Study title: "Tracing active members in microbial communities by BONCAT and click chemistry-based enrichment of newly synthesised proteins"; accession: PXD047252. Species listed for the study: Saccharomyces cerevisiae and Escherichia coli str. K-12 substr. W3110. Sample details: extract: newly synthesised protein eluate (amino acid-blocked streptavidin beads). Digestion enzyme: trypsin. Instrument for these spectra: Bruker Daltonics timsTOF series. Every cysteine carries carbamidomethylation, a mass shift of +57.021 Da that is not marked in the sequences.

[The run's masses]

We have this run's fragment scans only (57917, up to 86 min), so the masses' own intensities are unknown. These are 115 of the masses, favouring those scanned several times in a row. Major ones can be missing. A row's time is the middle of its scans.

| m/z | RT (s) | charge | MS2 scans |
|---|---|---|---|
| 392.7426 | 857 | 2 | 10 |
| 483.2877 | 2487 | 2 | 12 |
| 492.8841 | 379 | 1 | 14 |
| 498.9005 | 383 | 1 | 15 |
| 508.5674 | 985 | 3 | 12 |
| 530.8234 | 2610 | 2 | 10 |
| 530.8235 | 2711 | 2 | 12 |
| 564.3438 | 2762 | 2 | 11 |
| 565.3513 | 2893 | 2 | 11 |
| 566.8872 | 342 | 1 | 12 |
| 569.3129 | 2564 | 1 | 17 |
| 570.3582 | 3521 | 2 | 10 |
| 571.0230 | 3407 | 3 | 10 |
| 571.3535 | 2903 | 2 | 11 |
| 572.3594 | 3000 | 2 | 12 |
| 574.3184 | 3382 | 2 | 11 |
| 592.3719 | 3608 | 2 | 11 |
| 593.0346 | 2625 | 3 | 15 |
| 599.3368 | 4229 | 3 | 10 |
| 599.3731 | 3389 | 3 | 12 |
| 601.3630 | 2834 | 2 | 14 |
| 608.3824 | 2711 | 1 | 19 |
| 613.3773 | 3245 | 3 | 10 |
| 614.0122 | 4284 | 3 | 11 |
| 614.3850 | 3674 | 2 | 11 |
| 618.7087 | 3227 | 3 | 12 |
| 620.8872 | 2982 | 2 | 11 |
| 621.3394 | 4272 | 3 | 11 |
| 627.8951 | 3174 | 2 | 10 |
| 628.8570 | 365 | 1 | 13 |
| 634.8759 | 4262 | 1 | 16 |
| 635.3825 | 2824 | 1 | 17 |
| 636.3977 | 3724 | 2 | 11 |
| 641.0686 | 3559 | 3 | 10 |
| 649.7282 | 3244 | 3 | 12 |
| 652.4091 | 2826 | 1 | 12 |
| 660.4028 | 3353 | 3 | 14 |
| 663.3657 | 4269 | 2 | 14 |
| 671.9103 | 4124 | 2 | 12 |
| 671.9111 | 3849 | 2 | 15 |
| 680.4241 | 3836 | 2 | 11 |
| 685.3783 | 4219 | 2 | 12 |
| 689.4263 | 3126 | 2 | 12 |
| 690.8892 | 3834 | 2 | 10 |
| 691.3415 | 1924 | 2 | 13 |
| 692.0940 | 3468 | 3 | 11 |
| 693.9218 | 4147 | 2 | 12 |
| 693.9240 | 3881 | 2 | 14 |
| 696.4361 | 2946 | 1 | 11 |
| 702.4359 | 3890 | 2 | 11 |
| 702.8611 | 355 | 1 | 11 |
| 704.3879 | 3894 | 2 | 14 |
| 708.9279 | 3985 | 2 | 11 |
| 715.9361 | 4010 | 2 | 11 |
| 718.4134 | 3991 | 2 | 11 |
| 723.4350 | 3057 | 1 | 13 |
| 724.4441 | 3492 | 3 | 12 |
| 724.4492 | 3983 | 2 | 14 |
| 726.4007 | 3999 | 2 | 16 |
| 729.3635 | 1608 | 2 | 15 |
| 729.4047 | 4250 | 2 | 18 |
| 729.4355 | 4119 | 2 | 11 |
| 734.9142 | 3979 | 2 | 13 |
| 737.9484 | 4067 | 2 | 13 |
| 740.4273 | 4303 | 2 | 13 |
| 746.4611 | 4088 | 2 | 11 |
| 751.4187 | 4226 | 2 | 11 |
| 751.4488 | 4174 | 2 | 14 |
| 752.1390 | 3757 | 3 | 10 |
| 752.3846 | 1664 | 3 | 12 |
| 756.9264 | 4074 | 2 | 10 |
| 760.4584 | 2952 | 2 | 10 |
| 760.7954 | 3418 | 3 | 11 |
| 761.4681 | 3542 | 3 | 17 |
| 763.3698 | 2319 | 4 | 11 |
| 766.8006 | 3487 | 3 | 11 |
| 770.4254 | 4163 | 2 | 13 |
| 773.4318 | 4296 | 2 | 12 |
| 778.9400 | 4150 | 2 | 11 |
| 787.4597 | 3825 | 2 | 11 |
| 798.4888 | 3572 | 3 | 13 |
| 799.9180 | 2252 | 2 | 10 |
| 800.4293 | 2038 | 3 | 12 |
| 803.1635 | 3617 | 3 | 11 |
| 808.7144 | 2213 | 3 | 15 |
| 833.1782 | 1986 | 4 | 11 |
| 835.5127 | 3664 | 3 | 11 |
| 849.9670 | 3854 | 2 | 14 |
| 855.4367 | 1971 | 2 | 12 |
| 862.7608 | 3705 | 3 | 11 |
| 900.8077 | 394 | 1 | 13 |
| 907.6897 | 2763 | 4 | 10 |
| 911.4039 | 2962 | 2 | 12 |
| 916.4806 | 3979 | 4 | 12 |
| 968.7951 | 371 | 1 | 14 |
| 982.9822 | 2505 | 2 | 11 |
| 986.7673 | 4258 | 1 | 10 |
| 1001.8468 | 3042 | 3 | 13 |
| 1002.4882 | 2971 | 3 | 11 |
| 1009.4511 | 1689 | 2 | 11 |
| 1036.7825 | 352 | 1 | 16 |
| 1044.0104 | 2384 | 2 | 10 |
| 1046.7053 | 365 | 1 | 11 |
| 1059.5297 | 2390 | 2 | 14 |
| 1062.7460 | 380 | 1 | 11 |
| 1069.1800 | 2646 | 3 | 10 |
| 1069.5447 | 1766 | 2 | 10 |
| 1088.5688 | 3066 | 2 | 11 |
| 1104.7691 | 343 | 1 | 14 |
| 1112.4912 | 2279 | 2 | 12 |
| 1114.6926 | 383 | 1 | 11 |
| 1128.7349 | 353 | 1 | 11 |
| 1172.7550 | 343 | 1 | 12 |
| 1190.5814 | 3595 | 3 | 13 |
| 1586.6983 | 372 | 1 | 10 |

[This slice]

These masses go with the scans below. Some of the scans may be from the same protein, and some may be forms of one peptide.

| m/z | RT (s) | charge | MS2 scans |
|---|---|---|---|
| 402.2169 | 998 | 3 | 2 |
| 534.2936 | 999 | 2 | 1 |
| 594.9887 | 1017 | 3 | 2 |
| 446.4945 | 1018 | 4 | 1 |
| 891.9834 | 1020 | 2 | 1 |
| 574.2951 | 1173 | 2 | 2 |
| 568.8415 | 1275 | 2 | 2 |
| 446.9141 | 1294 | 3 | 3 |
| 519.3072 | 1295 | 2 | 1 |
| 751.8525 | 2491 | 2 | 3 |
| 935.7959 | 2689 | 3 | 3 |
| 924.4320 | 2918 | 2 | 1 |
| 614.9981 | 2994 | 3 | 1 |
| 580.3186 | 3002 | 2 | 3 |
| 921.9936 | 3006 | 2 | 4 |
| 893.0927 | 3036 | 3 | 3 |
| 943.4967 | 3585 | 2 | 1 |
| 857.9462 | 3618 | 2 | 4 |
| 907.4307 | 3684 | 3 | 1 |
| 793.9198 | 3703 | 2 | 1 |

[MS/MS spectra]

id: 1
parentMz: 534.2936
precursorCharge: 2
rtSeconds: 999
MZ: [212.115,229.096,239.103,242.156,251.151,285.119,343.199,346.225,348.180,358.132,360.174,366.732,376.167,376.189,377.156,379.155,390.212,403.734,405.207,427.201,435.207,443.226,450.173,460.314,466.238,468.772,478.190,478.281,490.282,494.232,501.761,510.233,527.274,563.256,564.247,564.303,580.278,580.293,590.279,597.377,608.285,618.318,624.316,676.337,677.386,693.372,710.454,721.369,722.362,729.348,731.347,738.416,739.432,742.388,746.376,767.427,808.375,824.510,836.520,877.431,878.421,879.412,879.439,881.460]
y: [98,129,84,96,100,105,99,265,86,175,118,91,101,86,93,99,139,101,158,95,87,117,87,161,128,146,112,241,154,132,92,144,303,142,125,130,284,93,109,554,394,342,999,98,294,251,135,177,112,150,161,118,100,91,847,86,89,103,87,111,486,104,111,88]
Proposed peptides: {"GGENIHIISK": "very strong, 99%"}
What each peak is: y_4+ 460.31, y_5+ 597.38, y_6+ 710.45, y_7+ 824.51, b_4+ 358.13, b_6+ 608.29, b_7+ 721.37, y_8-NH3++ 468.77, b_6-H2O+ 590.28, a_6+ 580.29, a_7+ 693.37

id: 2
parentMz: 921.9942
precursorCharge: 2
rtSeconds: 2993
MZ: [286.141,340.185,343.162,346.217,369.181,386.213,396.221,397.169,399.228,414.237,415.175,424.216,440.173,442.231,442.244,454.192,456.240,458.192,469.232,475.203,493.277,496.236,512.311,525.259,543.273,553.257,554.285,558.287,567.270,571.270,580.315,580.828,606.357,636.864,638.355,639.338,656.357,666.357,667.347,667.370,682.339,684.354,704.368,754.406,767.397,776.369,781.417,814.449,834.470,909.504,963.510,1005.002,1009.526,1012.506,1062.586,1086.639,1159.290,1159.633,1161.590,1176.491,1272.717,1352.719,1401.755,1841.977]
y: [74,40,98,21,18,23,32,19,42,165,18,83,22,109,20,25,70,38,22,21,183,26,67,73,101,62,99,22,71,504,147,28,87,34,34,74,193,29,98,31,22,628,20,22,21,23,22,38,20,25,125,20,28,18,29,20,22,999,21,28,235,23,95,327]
Proposed peptides: {"GDLGVEIPVEEVIFAQK": "very strong, 99%"}
What each peak is: y_4+ 493.28, y_5+ 606.36, y_7+ 834.47, y_8+ 963.51, y_9+ 1062.59, y_10+ 1159.63, y_10++ 580.32, y_11+ 1272.72, y_11++ 636.86, y_12+ 1401.76, b_3+ 286.14, b_4+ 343.16, b_5+ 442.23, b_6+ 571.27, b_7+ 684.35, b_8+ 781.42, b_10+ 1009.53, b_5-H2O+ 424.22, b_6-H2O+ 553.26, b_7-H2O+ 666.36, a_5+ 414.24, a_6+ 543.27, a_7+ 656.36, EIP internal 340.19, PVEEV internal 554.29

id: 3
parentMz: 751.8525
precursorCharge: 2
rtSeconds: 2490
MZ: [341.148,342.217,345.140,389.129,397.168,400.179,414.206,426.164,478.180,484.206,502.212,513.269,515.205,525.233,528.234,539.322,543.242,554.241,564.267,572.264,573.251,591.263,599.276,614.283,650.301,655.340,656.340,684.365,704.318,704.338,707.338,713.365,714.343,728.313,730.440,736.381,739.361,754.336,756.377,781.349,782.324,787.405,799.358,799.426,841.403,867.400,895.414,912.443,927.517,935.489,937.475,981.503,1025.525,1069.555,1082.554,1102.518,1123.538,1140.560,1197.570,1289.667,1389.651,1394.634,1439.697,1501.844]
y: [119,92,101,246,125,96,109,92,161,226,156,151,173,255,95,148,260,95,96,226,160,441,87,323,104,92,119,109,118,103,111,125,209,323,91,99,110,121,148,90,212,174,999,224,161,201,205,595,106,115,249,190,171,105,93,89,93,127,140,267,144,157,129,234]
Proposed peptides: {"AEAGDVANAILDGTDA": "very strong, 99%"}
What each peak is: y_5+ 478.18, y_6+ 591.26, y_7+ 704.34, b_6+ 543.24, b_7+ 614.28, b_8+ 728.31, b_9+ 799.36, b_10+ 912.44, b_11+ 1025.53, b_12+ 1140.56, b_13+ 1197.57, y_4-H2O+ 345.14, y_6-H2O+ 573.25, b_5-H2O+ 426.16, b_6-H2O+ 525.23, b_9-H2O+ 781.35, b_9-NH3+ 782.32, b_10-NH3+ 895.41, b_12-NH3+ 1123.54, DGTD internal 389.13

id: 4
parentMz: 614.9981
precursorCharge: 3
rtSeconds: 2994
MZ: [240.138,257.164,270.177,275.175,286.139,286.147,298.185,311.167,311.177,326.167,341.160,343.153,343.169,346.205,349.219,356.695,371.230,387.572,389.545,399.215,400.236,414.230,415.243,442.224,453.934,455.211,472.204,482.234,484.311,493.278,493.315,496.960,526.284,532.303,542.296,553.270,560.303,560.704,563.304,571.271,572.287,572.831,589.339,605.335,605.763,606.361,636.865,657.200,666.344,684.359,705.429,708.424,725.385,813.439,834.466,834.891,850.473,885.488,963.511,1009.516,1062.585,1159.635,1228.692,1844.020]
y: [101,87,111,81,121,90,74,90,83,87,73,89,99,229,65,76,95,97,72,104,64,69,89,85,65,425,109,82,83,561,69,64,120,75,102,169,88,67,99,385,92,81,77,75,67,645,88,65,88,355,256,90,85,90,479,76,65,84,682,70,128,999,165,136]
Same neutral mass as scan 2, at another charge and at about the same time. Shared peaks include scan 2's b_10+, y_4+, y_5+, y_7+, y_8+, y_9+, y_10+ and y_11++.
Proposed peptides: {"GDLGVEIPVEEVIFAQK": "very strong, 99%"}
What each peak is: y_2+ 275.18, y_3+ 346.21, y_4+ 493.28, y_5+ 606.36, y_6+ 705.43, y_7+ 834.47, y_8+ 963.51, y_9+ 1062.59, y_10+ 1159.64, y_11++ 636.87, b_3+ 286.14, b_5+ 442.22, b_6+ 571.27, b_7+ 684.36, b_10+ 1009.52, y_5-NH3+ 589.34, b_6-H2O+ 553.27, b_7-H2O+ 666.34, PVEE internal 455.21

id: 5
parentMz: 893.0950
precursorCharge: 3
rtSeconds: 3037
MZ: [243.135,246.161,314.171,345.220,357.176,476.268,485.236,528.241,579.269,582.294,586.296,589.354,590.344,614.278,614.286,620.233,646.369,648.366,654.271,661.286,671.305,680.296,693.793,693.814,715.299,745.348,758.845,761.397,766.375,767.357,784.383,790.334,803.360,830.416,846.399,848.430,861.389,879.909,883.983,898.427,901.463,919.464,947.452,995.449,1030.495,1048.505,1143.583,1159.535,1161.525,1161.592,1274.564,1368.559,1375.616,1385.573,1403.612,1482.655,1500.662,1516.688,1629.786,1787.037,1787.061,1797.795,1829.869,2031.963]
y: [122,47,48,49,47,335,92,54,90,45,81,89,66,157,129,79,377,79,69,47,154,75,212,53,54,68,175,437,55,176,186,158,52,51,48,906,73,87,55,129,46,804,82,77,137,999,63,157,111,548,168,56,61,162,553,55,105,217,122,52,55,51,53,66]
Proposed peptides: {"IENQEGLNNFDEILEASDGIMVAR": "very strong, 99%"}
What each peak is: y_3+ 345.22, y_4+ 476.27, y_5+ 589.35, y_6+ 646.37, y_7+ 761.40, y_8+ 848.43, y_9+ 919.46, y_10+ 1048.51, y_11+ 1161.59, y_17++ 947.45, b_2+ 243.14, b_3+ 357.18, b_4+ 485.24, b_5+ 614.28, b_6+ 671.31, b_7+ 784.38, b_8+ 898.43, b_10+ 1159.54, b_11+ 1274.56, b_12+ 1403.61, b_13+ 1516.69, b_14+ 1629.79, b_16+ 1829.87, y_8-H2O+ 830.42, y_9-H2O+ 901.46, y_10-H2O+ 1030.50, y_11-H2O+ 1143.58, b_6-NH3+ 654.27, b_7-H2O+ 766.38, b_7-NH3+ 767.36, b_9-NH3+ 995.45, a_12+ 1375.62, LEA internal 314.17

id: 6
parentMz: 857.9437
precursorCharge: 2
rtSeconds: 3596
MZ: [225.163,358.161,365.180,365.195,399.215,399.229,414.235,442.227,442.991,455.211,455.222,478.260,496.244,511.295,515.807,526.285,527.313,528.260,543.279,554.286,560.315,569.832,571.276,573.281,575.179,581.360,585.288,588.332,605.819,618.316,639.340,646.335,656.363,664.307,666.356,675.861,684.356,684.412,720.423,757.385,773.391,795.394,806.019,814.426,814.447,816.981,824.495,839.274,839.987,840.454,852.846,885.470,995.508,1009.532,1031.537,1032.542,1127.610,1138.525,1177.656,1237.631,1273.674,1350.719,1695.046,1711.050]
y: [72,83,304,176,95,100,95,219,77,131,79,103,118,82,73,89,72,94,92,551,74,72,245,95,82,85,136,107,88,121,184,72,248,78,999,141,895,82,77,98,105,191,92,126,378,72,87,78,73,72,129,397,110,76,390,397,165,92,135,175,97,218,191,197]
Against scan 4, this peptide measures about 128.10 Da lighter. Shared peaks include scan 4's b_5+, b_6+, b_7+ and b_10+. Moved by the same mass: scan 4's y_4+ to 365.18 (y_3+ here), y_5+ to 478.26 (y_4+ here), y_10+ to 1031.54 (y_9+ here).
Proposed peptides: {"GDLGVEIPVEEVIFAQ": "moderate, 80%"}
What each peak is: y_3+ 365.18, y_4+ 478.26, y_9+ 1031.54, y_11+ 1273.67, b_5+ 442.23, b_6+ 571.28, b_7+ 684.36, b_10+ 1009.53, b_12+ 1237.63, b_13+ 1350.72, y_5-NH3+ 560.32, y_10-NH3+ 1127.61, b_7-H2O+ 666.36, a_5+ 414.24, a_6+ 543.28, a_7+ 656.36, VEE internal 358.16, PVEE internal 455.21, PVEEV internal 554.29, y_9+ isotope 1032.54

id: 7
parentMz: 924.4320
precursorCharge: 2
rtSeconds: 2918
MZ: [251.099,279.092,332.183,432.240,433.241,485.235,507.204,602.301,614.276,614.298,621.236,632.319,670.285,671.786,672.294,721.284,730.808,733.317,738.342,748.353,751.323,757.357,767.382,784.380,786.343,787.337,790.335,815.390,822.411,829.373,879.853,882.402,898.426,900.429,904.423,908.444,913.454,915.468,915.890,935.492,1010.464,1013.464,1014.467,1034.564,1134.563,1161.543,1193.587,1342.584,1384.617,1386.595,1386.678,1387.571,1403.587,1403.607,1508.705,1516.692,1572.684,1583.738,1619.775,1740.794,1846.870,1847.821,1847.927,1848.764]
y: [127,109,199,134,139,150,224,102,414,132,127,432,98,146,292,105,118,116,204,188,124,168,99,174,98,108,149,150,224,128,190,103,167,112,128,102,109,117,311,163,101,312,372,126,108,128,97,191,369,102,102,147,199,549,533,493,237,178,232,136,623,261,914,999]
Against scan 5, this peptide measures about 829.41 Da lighter. The peaks in common include that scan's b_4+, b_5+, b_7+, b_8+, b_12+ and b_13+. Shifted by that mass: scan 5's y_11+ to 332.18 (y_3+ here).
Proposed peptides: {"IENQEGLNNFDEILEA": "strong, 90%"}
What each peak is: y_3+ 332.18, b_4+ 485.24, b_5+ 614.28, b_7+ 784.38, b_8+ 898.43, b_12+ 1403.61, b_13+ 1516.69, b_15-H2O+ 1740.79

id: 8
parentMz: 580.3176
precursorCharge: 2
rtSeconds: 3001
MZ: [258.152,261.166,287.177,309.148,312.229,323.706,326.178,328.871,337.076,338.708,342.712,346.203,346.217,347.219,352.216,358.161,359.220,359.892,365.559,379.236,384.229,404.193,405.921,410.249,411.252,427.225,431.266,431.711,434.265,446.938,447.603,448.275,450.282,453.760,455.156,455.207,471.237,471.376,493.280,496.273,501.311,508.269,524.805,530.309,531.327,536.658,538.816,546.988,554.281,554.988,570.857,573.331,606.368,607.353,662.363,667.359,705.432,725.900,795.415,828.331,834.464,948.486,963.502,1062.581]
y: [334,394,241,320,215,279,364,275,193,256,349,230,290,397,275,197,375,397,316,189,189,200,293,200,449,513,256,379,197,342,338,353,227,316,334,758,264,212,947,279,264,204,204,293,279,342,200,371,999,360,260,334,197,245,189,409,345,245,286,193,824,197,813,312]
Relative to scan 4, the neutral mass is about 683.35 Da lighter. Shared peaks include that scan's y_3+, y_4+, y_5+, y_6+, y_7+, y_8+ and y_9+.
Proposed peptides: {"PVEEVIFAQK": "very strong, 99%"}
What each peak is: y_3+ 346.20, y_4+ 493.28, y_5+ 606.37, y_6+ 705.43, y_7+ 834.46, y_8+ 963.50, y_9+ 1062.58, b_4+ 455.21, b_5+ 554.28, b_6+ 667.36, VEE internal 358.16

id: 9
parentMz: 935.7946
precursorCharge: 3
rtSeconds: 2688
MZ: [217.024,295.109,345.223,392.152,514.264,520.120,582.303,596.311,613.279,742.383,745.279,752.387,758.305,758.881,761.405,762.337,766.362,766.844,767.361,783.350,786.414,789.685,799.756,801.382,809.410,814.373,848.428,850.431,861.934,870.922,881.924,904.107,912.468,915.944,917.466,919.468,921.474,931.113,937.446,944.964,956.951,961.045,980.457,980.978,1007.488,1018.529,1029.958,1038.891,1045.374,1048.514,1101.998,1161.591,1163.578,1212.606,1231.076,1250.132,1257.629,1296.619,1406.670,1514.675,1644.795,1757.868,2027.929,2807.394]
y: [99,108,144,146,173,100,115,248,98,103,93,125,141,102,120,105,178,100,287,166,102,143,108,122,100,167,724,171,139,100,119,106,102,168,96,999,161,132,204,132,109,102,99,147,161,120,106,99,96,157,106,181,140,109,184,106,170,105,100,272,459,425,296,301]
Compared with scan 5, this peptide measures about 128.10 Da heavier. Shared peaks include that scan's y_3+, y_7+, y_8+, y_9+, y_10+ and y_11+. Moved by the same mass: scan 5's b_5+ to 742.38 (b_6+ here), b_7+ to 912.47 (b_8+ here), b_13+ to 1644.80 (b_14+ here), b_14+ to 1757.87 (b_15+ here).
Proposed peptides: {"KIENQEGLNNFDEILEASDGIMVAR": "strong, 90%"}
What each peak is: y_3+ 345.22, y_7+ 761.41, y_8+ 848.43, y_9+ 919.47, y_10+ 1048.51, y_11+ 1161.59, b_6+ 742.38, b_8+ 912.47, b_13++ 766.36, b_14+ 1644.80, b_15+ 1757.87, b_22++ 1231.08, y_12-NH3+ 1257.63, y_16-NH3++ 881.92, b_5-NH3+ 596.31, b_13-NH3+ 1514.68, b_14-NH3++ 814.37, b_15-NH3++ 870.92, b_18-NH3+ 2027.93

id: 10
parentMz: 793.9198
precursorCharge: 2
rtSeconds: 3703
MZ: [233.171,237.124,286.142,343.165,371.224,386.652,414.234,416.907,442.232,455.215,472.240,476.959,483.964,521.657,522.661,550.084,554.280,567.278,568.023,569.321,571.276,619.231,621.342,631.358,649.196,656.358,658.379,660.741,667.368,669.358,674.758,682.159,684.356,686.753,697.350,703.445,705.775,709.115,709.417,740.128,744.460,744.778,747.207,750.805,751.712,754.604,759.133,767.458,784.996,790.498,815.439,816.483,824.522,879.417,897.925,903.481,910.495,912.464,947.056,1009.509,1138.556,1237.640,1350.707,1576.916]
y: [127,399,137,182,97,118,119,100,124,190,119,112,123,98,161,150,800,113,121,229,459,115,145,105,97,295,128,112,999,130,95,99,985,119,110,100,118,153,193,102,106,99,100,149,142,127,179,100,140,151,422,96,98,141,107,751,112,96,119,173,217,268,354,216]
Relative to scan 4, this peptide measures about 256.15 Da lighter. The peaks in common include scan 4's b_3+, b_5+, b_6+, b_7+ and b_10+. Shifted by that mass: that scan's y_4+ to 237.12 (y_2+ here), y_10+ to 903.48 (y_8+ here).
Proposed peptides: {"GDLGVEIPVEEVIFA": "very strong, 99%"}
What each peak is: y_2+ 237.12, y_8+ 903.48, b_3+ 286.14, b_4+ 343.17, b_5+ 442.23, b_6+ 571.28, b_7+ 684.36, b_10+ 1009.51, b_11+ 1138.56, b_12+ 1237.64, b_13+ 1350.71, a_5+ 414.23, PVEE internal 455.22, PVEEV internal 554.28, PVEEVI internal 667.37

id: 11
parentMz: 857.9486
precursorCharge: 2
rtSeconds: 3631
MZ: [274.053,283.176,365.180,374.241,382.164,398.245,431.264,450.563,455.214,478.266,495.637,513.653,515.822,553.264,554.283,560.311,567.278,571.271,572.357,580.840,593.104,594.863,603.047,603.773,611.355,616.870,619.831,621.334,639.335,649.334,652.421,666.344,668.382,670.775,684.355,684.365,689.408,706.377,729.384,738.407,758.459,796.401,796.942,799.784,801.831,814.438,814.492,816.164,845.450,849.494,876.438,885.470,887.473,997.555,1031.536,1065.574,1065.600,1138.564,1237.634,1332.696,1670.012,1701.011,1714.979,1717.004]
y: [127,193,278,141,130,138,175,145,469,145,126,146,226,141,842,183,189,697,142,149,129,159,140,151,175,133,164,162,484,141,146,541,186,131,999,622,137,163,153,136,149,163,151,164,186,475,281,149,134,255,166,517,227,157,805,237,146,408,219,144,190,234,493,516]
Relative to scan 10, the neutral mass is about 128.06 Da heavier. The peaks in common include that scan's b_6+, b_7+, b_11+ and b_12+. Shifted by that mass: scan 10's y_2+ to 365.18 (y_3+ here), y_8+ to 1031.54 (y_9+ here).
Proposed peptides: {"GDLGVEIPVEEVIFAQ": "strong, 90%"}
What each peak is: y_3+ 365.18, y_4+ 478.27, y_6+ 706.38, y_9+ 1031.54, b_6+ 571.27, b_7+ 684.36, b_11+ 1138.56, b_12+ 1237.63, y_5-NH3+ 560.31, b_6-H2O+ 553.26, b_7-H2O+ 666.34, b_13-H2O+ 1332.70, VIFA internal 431.26, PVEE internal 455.21, PVEEV internal 554.28

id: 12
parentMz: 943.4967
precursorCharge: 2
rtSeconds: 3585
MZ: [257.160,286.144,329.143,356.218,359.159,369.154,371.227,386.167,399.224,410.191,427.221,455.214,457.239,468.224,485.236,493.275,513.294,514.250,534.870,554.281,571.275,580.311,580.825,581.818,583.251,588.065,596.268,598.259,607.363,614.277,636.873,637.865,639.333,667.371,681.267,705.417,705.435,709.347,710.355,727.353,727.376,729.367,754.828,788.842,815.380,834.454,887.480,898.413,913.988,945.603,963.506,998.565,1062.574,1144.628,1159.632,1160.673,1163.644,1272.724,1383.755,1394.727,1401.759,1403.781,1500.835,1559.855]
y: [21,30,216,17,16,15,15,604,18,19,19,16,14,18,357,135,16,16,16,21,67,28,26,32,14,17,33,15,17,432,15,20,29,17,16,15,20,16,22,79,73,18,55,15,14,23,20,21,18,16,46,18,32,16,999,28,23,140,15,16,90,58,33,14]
Compared with scan 2, this peptide measures about 43.01 Da heavier. Shared peaks include that scan's y_4+, y_8+, y_9+, y_10+, y_10++, y_11+, y_11++ and y_12+. Shifted by that mass: that scan's b_3+ to 329.14, b_4+ to 386.17, b_5+ to 485.24, b_6+ to 614.28, b_7+ to 727.35.
Proposed peptides: {"(carb)-GDLGVEIPVEEVIFAQK": "strong, 90%"}
What each peak is: y_4+ 493.28, y_6+ 705.44, y_8+ 963.51, y_9+ 1062.57, y_10+ 1159.63, y_10++ 580.31, y_11+ 1272.72, y_11++ 636.87, y_12+ 1401.76, y_13+ 1500.84, b_3+ 329.14, b_4+ 386.17, b_5+ 485.24, b_6+ 614.28, b_7+ 727.35, y_2-H2O+ 257.16, y_12-H2O+ 1383.76, b_6-H2O+ 596.27, b_7-H2O+ 709.35, a_5+ 457.24, LGVE internal 399.22, PVEE internal 455.21, PVEEV internal 554.28

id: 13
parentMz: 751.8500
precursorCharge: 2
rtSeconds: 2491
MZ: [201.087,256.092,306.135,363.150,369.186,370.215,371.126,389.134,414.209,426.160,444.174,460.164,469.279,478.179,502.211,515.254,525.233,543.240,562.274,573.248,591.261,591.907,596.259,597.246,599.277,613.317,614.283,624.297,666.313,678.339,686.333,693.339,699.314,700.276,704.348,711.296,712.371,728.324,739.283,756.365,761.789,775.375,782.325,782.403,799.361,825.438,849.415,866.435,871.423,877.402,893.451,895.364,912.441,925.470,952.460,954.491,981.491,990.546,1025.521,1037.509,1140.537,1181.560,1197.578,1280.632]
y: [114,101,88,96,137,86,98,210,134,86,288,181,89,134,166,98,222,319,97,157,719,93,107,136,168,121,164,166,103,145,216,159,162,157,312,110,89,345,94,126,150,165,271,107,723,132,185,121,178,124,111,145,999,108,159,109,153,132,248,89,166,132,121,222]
Same precursor as scan 3 and at about the same time. Recurring here: scan 3's b_9+, b_10+, b_11+, b_12+, b_13+, y_5+, y_6+ and y_7+.
Proposed peptides: {"AEAGDVANAILDGTDA": "very strong, 99%"}
What each peak is: y_3+ 306.14, y_4+ 363.15, y_5+ 478.18, y_6+ 591.26, y_7+ 704.35, y_8+ 775.38, b_2+ 201.09, b_5+ 444.17, b_6+ 543.24, b_7+ 614.28, b_8+ 728.32, b_9+ 799.36, b_10+ 912.44, b_11+ 1025.52, b_12+ 1140.54, b_13+ 1197.58, y_5-H2O+ 460.16, y_6-H2O+ 573.25, y_7-H2O+ 686.33, y_9-H2O+ 871.42, b_5-H2O+ 426.16, b_6-H2O+ 525.23, b_7-H2O+ 596.26, b_8-NH3+ 711.30, b_9-NH3+ 782.33, b_14-H2O+ 1280.63, DGTD internal 389.13

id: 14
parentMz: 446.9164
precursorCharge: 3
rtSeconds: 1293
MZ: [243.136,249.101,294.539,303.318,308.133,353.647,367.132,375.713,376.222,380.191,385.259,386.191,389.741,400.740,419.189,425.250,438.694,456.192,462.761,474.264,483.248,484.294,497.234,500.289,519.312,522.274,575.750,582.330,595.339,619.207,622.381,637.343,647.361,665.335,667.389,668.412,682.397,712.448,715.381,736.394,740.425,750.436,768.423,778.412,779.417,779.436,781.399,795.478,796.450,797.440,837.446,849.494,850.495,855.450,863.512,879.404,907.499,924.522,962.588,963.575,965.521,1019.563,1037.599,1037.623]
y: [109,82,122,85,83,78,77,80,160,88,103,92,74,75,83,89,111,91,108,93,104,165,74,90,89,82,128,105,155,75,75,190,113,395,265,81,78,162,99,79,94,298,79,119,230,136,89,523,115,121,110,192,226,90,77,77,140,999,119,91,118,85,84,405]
Proposed peptides: {"SDVIEIREHLK": "strong, 90%"}
What each peak is: y_5+ 682.40, y_6+ 795.48, y_7+ 924.52, y_7++ 462.76, y_8+ 1037.60, y_8++ 519.31, y_7-NH3+ 907.50, EHL internal 380.19

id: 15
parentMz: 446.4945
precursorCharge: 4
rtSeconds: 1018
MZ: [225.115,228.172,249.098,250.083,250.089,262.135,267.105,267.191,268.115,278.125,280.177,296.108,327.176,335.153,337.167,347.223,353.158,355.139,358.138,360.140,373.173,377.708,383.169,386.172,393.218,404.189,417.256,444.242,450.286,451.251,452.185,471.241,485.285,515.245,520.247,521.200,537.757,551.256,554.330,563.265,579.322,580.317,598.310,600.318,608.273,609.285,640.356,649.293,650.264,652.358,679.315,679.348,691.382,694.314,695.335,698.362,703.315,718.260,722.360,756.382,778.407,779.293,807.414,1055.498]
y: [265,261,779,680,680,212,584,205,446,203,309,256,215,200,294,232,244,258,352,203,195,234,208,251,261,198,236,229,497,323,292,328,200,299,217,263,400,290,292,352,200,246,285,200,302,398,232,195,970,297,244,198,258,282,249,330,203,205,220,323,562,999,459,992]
Proposed peptides: {"EHLKAHGGENIHIISK": "weak, 60%"}
What each peak is: y_3+ 347.22, b_2+ 267.11, b_5+ 579.32, b_2-H2O+ 249.10, b_6-H2O+ 698.36, b_7-NH3+ 756.38, b_9-H2O++ 471.24, b_10-H2O+ 1055.50

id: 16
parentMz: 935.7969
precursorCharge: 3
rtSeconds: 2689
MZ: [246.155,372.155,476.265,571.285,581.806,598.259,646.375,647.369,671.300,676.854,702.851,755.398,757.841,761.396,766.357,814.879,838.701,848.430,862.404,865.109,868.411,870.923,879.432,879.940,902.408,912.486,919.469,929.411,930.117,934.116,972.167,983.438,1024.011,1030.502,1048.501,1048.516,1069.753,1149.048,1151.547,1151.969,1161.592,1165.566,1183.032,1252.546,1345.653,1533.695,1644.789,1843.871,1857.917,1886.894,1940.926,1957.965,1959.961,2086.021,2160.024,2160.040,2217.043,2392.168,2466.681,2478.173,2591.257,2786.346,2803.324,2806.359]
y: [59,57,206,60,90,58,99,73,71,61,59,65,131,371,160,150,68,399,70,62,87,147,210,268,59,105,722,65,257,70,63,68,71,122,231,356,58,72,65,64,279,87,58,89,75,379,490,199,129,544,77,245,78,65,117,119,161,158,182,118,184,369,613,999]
The same precursor as scan 9 and at about the same time. Shared peaks include scan 9's b_8+, b_13++, b_14+, y_7+, y_8+, y_9+, y_10+ and y_11+.
Proposed peptides: {"KIENQEGLNNFDEILEASDGIMVAR": "strong, 90%"}
What each peak is: y_2+ 246.16, y_4+ 476.27, y_6+ 646.38, y_7+ 761.40, y_8+ 848.43, y_9+ 919.47, y_10+ 1048.52, y_11+ 1161.59, b_8+ 912.49, b_13++ 766.36, b_14+ 1644.79, b_15++ 879.43, b_16+ 1886.89, b_17+ 1957.97, b_19+ 2160.02, b_20+ 2217.04, b_21++ 1165.57, y_10-H2O+ 1030.50, y_19-NH3++ 1024.01, b_13-NH3++ 757.84, b_15-NH3++ 870.92, b_17-NH3+ 1940.93, precursor-NH3+++ 930.12, ENQ internal 372.16, b_15++ isotope 879.94

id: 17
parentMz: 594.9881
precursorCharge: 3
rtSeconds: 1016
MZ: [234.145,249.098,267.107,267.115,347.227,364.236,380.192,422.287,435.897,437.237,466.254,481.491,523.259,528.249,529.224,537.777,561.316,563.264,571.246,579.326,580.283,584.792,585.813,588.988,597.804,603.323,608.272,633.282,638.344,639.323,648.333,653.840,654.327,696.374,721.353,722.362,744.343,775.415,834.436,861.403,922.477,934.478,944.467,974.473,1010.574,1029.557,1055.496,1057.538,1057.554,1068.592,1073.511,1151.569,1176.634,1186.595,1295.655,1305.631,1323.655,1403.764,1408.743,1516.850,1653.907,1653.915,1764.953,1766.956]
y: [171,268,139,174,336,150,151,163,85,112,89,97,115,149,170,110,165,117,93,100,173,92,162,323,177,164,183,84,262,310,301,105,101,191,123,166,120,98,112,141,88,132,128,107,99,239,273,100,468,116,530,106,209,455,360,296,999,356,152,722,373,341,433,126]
Proposed peptides: {"EHLKAHGGENIHIISK": "very strong, 99%"}
What each peak is: y_2+ 234.15, y_3+ 347.23, y_9+ 1010.57, y_12++ 638.34, y_13+ 1403.76, y_14+ 1516.85, y_15+ 1653.92, b_2+ 267.11, b_3+ 380.19, b_5+ 579.33, b_10+ 1073.51, b_11+ 1186.60, b_12+ 1323.66, b_14++ 775.42, b_2-H2O+ 249.10, b_5-H2O+ 561.32, b_10-H2O+ 1055.50, b_10-H2O++ 528.25, b_11-H2O++ 584.79, b_12-H2O+ 1305.63, a_12+ 1295.66, precursor-H2O+++ 588.99, IHI internal 364.24

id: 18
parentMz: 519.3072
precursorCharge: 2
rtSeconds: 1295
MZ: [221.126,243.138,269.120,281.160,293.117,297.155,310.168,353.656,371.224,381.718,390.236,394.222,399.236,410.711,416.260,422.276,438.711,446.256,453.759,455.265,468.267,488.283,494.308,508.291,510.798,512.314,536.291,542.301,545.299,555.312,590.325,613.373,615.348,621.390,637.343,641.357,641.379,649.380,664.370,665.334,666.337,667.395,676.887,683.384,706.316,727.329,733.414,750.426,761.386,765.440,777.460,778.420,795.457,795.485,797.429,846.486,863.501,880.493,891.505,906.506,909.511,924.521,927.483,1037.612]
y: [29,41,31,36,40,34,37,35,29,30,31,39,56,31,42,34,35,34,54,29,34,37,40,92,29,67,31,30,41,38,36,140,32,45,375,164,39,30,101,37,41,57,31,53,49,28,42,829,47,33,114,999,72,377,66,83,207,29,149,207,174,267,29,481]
Proposed peptides: {"IEIREHLK": "very strong, 99%"}
What each peak is: y_6+ 795.49, y_7+ 924.52, b_2+ 243.14, b_4+ 512.31, b_5+ 641.36, b_6+ 778.42, b_7+ 891.51, b_7++ 446.26, y_4-H2O+ 508.29, y_6-H2O+ 777.46, y_7-H2O+ 906.51, y_7-H2O++ 453.76, b_4-H2O+ 494.31, b_6-NH3+ 761.39, a_6+ 750.43, precursor-NH3++ 510.80, precursor+ 1037.61, EIR internal 399.24, IREH internal 536.29

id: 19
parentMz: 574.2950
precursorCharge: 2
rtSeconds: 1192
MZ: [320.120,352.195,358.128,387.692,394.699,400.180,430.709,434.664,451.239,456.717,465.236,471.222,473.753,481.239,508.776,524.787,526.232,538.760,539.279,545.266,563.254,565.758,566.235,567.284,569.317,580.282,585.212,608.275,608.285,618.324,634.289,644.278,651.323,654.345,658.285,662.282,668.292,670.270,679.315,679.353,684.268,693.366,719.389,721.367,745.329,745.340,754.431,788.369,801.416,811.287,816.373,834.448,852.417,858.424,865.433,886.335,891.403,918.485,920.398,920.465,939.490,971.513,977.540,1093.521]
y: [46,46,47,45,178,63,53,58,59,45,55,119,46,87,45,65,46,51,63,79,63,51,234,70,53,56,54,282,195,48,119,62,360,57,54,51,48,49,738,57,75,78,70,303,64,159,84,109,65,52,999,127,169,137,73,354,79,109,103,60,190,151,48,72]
Proposed peptides: {"AHGGENIHIIS": "very strong, 98%"}
What each peak is: y_9+ 939.49, b_6+ 566.24, b_7+ 679.32, b_8+ 816.37, b_9++ 465.24, y_8-NH3+ 865.43, b_7-NH3+ 662.28, b_8-NH3++ 400.18, b_9-NH3++ 456.72, a_7+ 651.32

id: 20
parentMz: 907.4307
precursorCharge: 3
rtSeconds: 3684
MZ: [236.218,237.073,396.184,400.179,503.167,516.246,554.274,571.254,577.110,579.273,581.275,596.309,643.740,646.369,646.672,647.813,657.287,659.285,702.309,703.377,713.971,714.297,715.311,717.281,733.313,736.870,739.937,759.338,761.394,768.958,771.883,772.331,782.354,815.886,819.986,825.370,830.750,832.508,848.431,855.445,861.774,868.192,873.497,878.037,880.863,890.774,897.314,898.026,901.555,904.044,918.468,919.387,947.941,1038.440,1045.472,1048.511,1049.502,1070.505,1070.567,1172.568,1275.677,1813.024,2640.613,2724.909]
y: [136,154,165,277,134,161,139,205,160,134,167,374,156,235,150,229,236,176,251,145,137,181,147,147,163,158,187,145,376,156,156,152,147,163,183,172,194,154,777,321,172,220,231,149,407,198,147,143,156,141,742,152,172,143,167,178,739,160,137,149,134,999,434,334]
Proposed peptides: {"(carb)-IENQEGLNNFDEILEASDGIMVAR": "weak, 40%"}
What each peak is: y_6+ 646.37, y_7+ 761.39, y_8+ 848.43, y_10+ 1048.51, b_3+ 400.18, b_5+ 657.29, b_6+ 714.30, y_10-NH3++ 516.25, b_9-NH3+ 1038.44

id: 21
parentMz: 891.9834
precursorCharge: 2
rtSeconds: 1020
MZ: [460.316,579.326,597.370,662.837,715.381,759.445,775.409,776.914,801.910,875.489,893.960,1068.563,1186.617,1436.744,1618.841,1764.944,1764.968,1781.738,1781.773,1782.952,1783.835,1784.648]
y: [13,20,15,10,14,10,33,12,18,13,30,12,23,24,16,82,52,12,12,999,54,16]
The same neutral mass as scan 17, at another charge and at about the same time. Shared peaks include scan 17's b_5+, b_11+ and b_14++.
Proposed peptides: {"EHLKAHGGENIHIISK": "strong, 90%"}
What each peak is: y_4+ 460.32, y_5+ 597.37, b_5+ 579.33, b_11+ 1186.62, b_13+ 1436.74, b_14++ 775.41, b_15-H2O+ 1618.84

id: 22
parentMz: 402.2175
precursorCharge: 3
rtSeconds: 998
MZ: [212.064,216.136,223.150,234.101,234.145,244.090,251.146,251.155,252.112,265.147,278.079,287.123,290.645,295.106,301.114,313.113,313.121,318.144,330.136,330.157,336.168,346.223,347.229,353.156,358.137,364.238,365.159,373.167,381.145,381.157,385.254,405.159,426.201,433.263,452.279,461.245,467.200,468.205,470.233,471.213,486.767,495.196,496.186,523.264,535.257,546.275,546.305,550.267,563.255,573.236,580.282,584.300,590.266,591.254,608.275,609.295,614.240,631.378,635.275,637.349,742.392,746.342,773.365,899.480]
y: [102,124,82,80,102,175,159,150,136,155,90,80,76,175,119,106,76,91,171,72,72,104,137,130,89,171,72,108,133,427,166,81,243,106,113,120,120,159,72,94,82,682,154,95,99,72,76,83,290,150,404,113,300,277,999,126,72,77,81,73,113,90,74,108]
Compared with scan 17, the neutral mass is about 578.31 Da lighter. Recurring here: scan 17's y_2+ and y_3+. Moved by the same mass: that scan's b_10+ to 495.20 (b_5+ here), b_11+ to 608.28 (b_6+ here).
Proposed peptides: {"HGGENIHIISK": "very strong, 99%"}
What each peak is: y_2+ 234.15, y_3+ 347.23, b_3+ 252.11, b_4+ 381.16, b_5+ 495.20, b_6+ 608.28, b_7++ 373.17, y_2-H2O+ 216.14, b_3-H2O+ 234.10, b_6-H2O+ 590.27, b_6-NH3+ 591.25, a_4+ 353.16, a_5+ 467.20, a_6+ 580.28, GEN internal 301.11, GGEN internal 358.14, IHI internal 364.24

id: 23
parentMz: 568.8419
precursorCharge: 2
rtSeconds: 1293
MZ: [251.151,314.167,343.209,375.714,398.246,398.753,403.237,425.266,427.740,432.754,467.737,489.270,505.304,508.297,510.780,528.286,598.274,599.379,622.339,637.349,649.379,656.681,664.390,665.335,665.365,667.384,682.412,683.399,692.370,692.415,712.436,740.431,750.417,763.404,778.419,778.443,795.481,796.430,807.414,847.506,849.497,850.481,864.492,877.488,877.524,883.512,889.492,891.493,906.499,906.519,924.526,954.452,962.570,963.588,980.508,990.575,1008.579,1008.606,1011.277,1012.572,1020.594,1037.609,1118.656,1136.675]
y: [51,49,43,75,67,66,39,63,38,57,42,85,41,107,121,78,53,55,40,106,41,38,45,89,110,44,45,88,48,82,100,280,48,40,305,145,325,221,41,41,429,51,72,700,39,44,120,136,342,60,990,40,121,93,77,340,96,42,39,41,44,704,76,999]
Against scan 18, the neutral mass is about 99.07 Da heavier. Shared peaks include scan 18's y_6+ and y_7+. Shifted by that mass: that scan's b_5+ to 740.43 (b_6+ here), b_6+ to 877.49 (b_7+ here), b_7+ to 990.58 (b_8+ here).
Proposed peptides: {"VIEIREHLK": "very strong, 99%"}
What each peak is: y_6+ 795.48, y_6++ 398.25, y_7+ 924.53, y_8+ 1037.61, b_6+ 740.43, b_7+ 877.49, b_8+ 990.58, y_5-H2O+ 664.39, y_7-H2O+ 906.52, y_8-NH3+ 1020.59, a_6+ 712.44, a_7+ 849.50, precursor+ 1136.68, HL internal 251.15

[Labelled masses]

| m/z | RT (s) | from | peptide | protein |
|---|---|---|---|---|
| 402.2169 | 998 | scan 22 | HGGENIHIISK | pykF |
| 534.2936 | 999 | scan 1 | GGENIHIISK | pykF |
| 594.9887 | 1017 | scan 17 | EHLKAHGGENIHIISK | pykF |
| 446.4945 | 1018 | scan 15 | EHLKAHGGENIHIISK (uncertain) | pykF, if the peptide is right |
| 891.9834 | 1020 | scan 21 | EHLKAHGGENIHIISK | pykF |
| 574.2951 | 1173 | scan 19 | AHGGENIHIIS | pykF |
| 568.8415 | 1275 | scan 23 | VIEIREHLK | pykF |
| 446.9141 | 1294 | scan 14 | SDVIEIREHLK | pykF |
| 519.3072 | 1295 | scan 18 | IEIREHLK | pykF |
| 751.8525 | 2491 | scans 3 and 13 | AEAGDVANAILDGTDA | pykF |
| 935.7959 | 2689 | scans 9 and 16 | KIENQEGLNNFDEILEASDGIMVAR | pykF |
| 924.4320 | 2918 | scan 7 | IENQEGLNNFDEILEA | pykF |
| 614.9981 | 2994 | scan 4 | GDLGVEIPVEEVIFAQK | pykF |
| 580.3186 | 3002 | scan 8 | PVEEVIFAQK | pykF |
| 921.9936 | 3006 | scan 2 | GDLGVEIPVEEVIFAQK | pykF |
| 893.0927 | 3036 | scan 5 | IENQEGLNNFDEILEASDGIMVAR | pykF |
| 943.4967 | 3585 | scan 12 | (carb)-GDLGVEIPVEEVIFAQK | pykF |
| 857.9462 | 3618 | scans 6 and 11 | GDLGVEIPVEEVIFAQ | pykF |
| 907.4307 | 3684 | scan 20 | (carb)-IENQEGLNNFDEILEASDGIMVAR (only a guess) | pykF, if the peptide is right |
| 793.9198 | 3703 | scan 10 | GDLGVEIPVEEVIFA | pykF |

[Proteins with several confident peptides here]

- Scans 1, 2, 3, 4, 5, 7, 8, 9, 10, 11, 12, 13, 14, 16, 17, 18, 19, 21, 22 and 23: 15 peptides of Pyruvate kinase I (pykF, P0AD62). These scans cover residues 198-261 and 293-308 of its 470 residues. Scans 6, 15 and 20 may belong here too.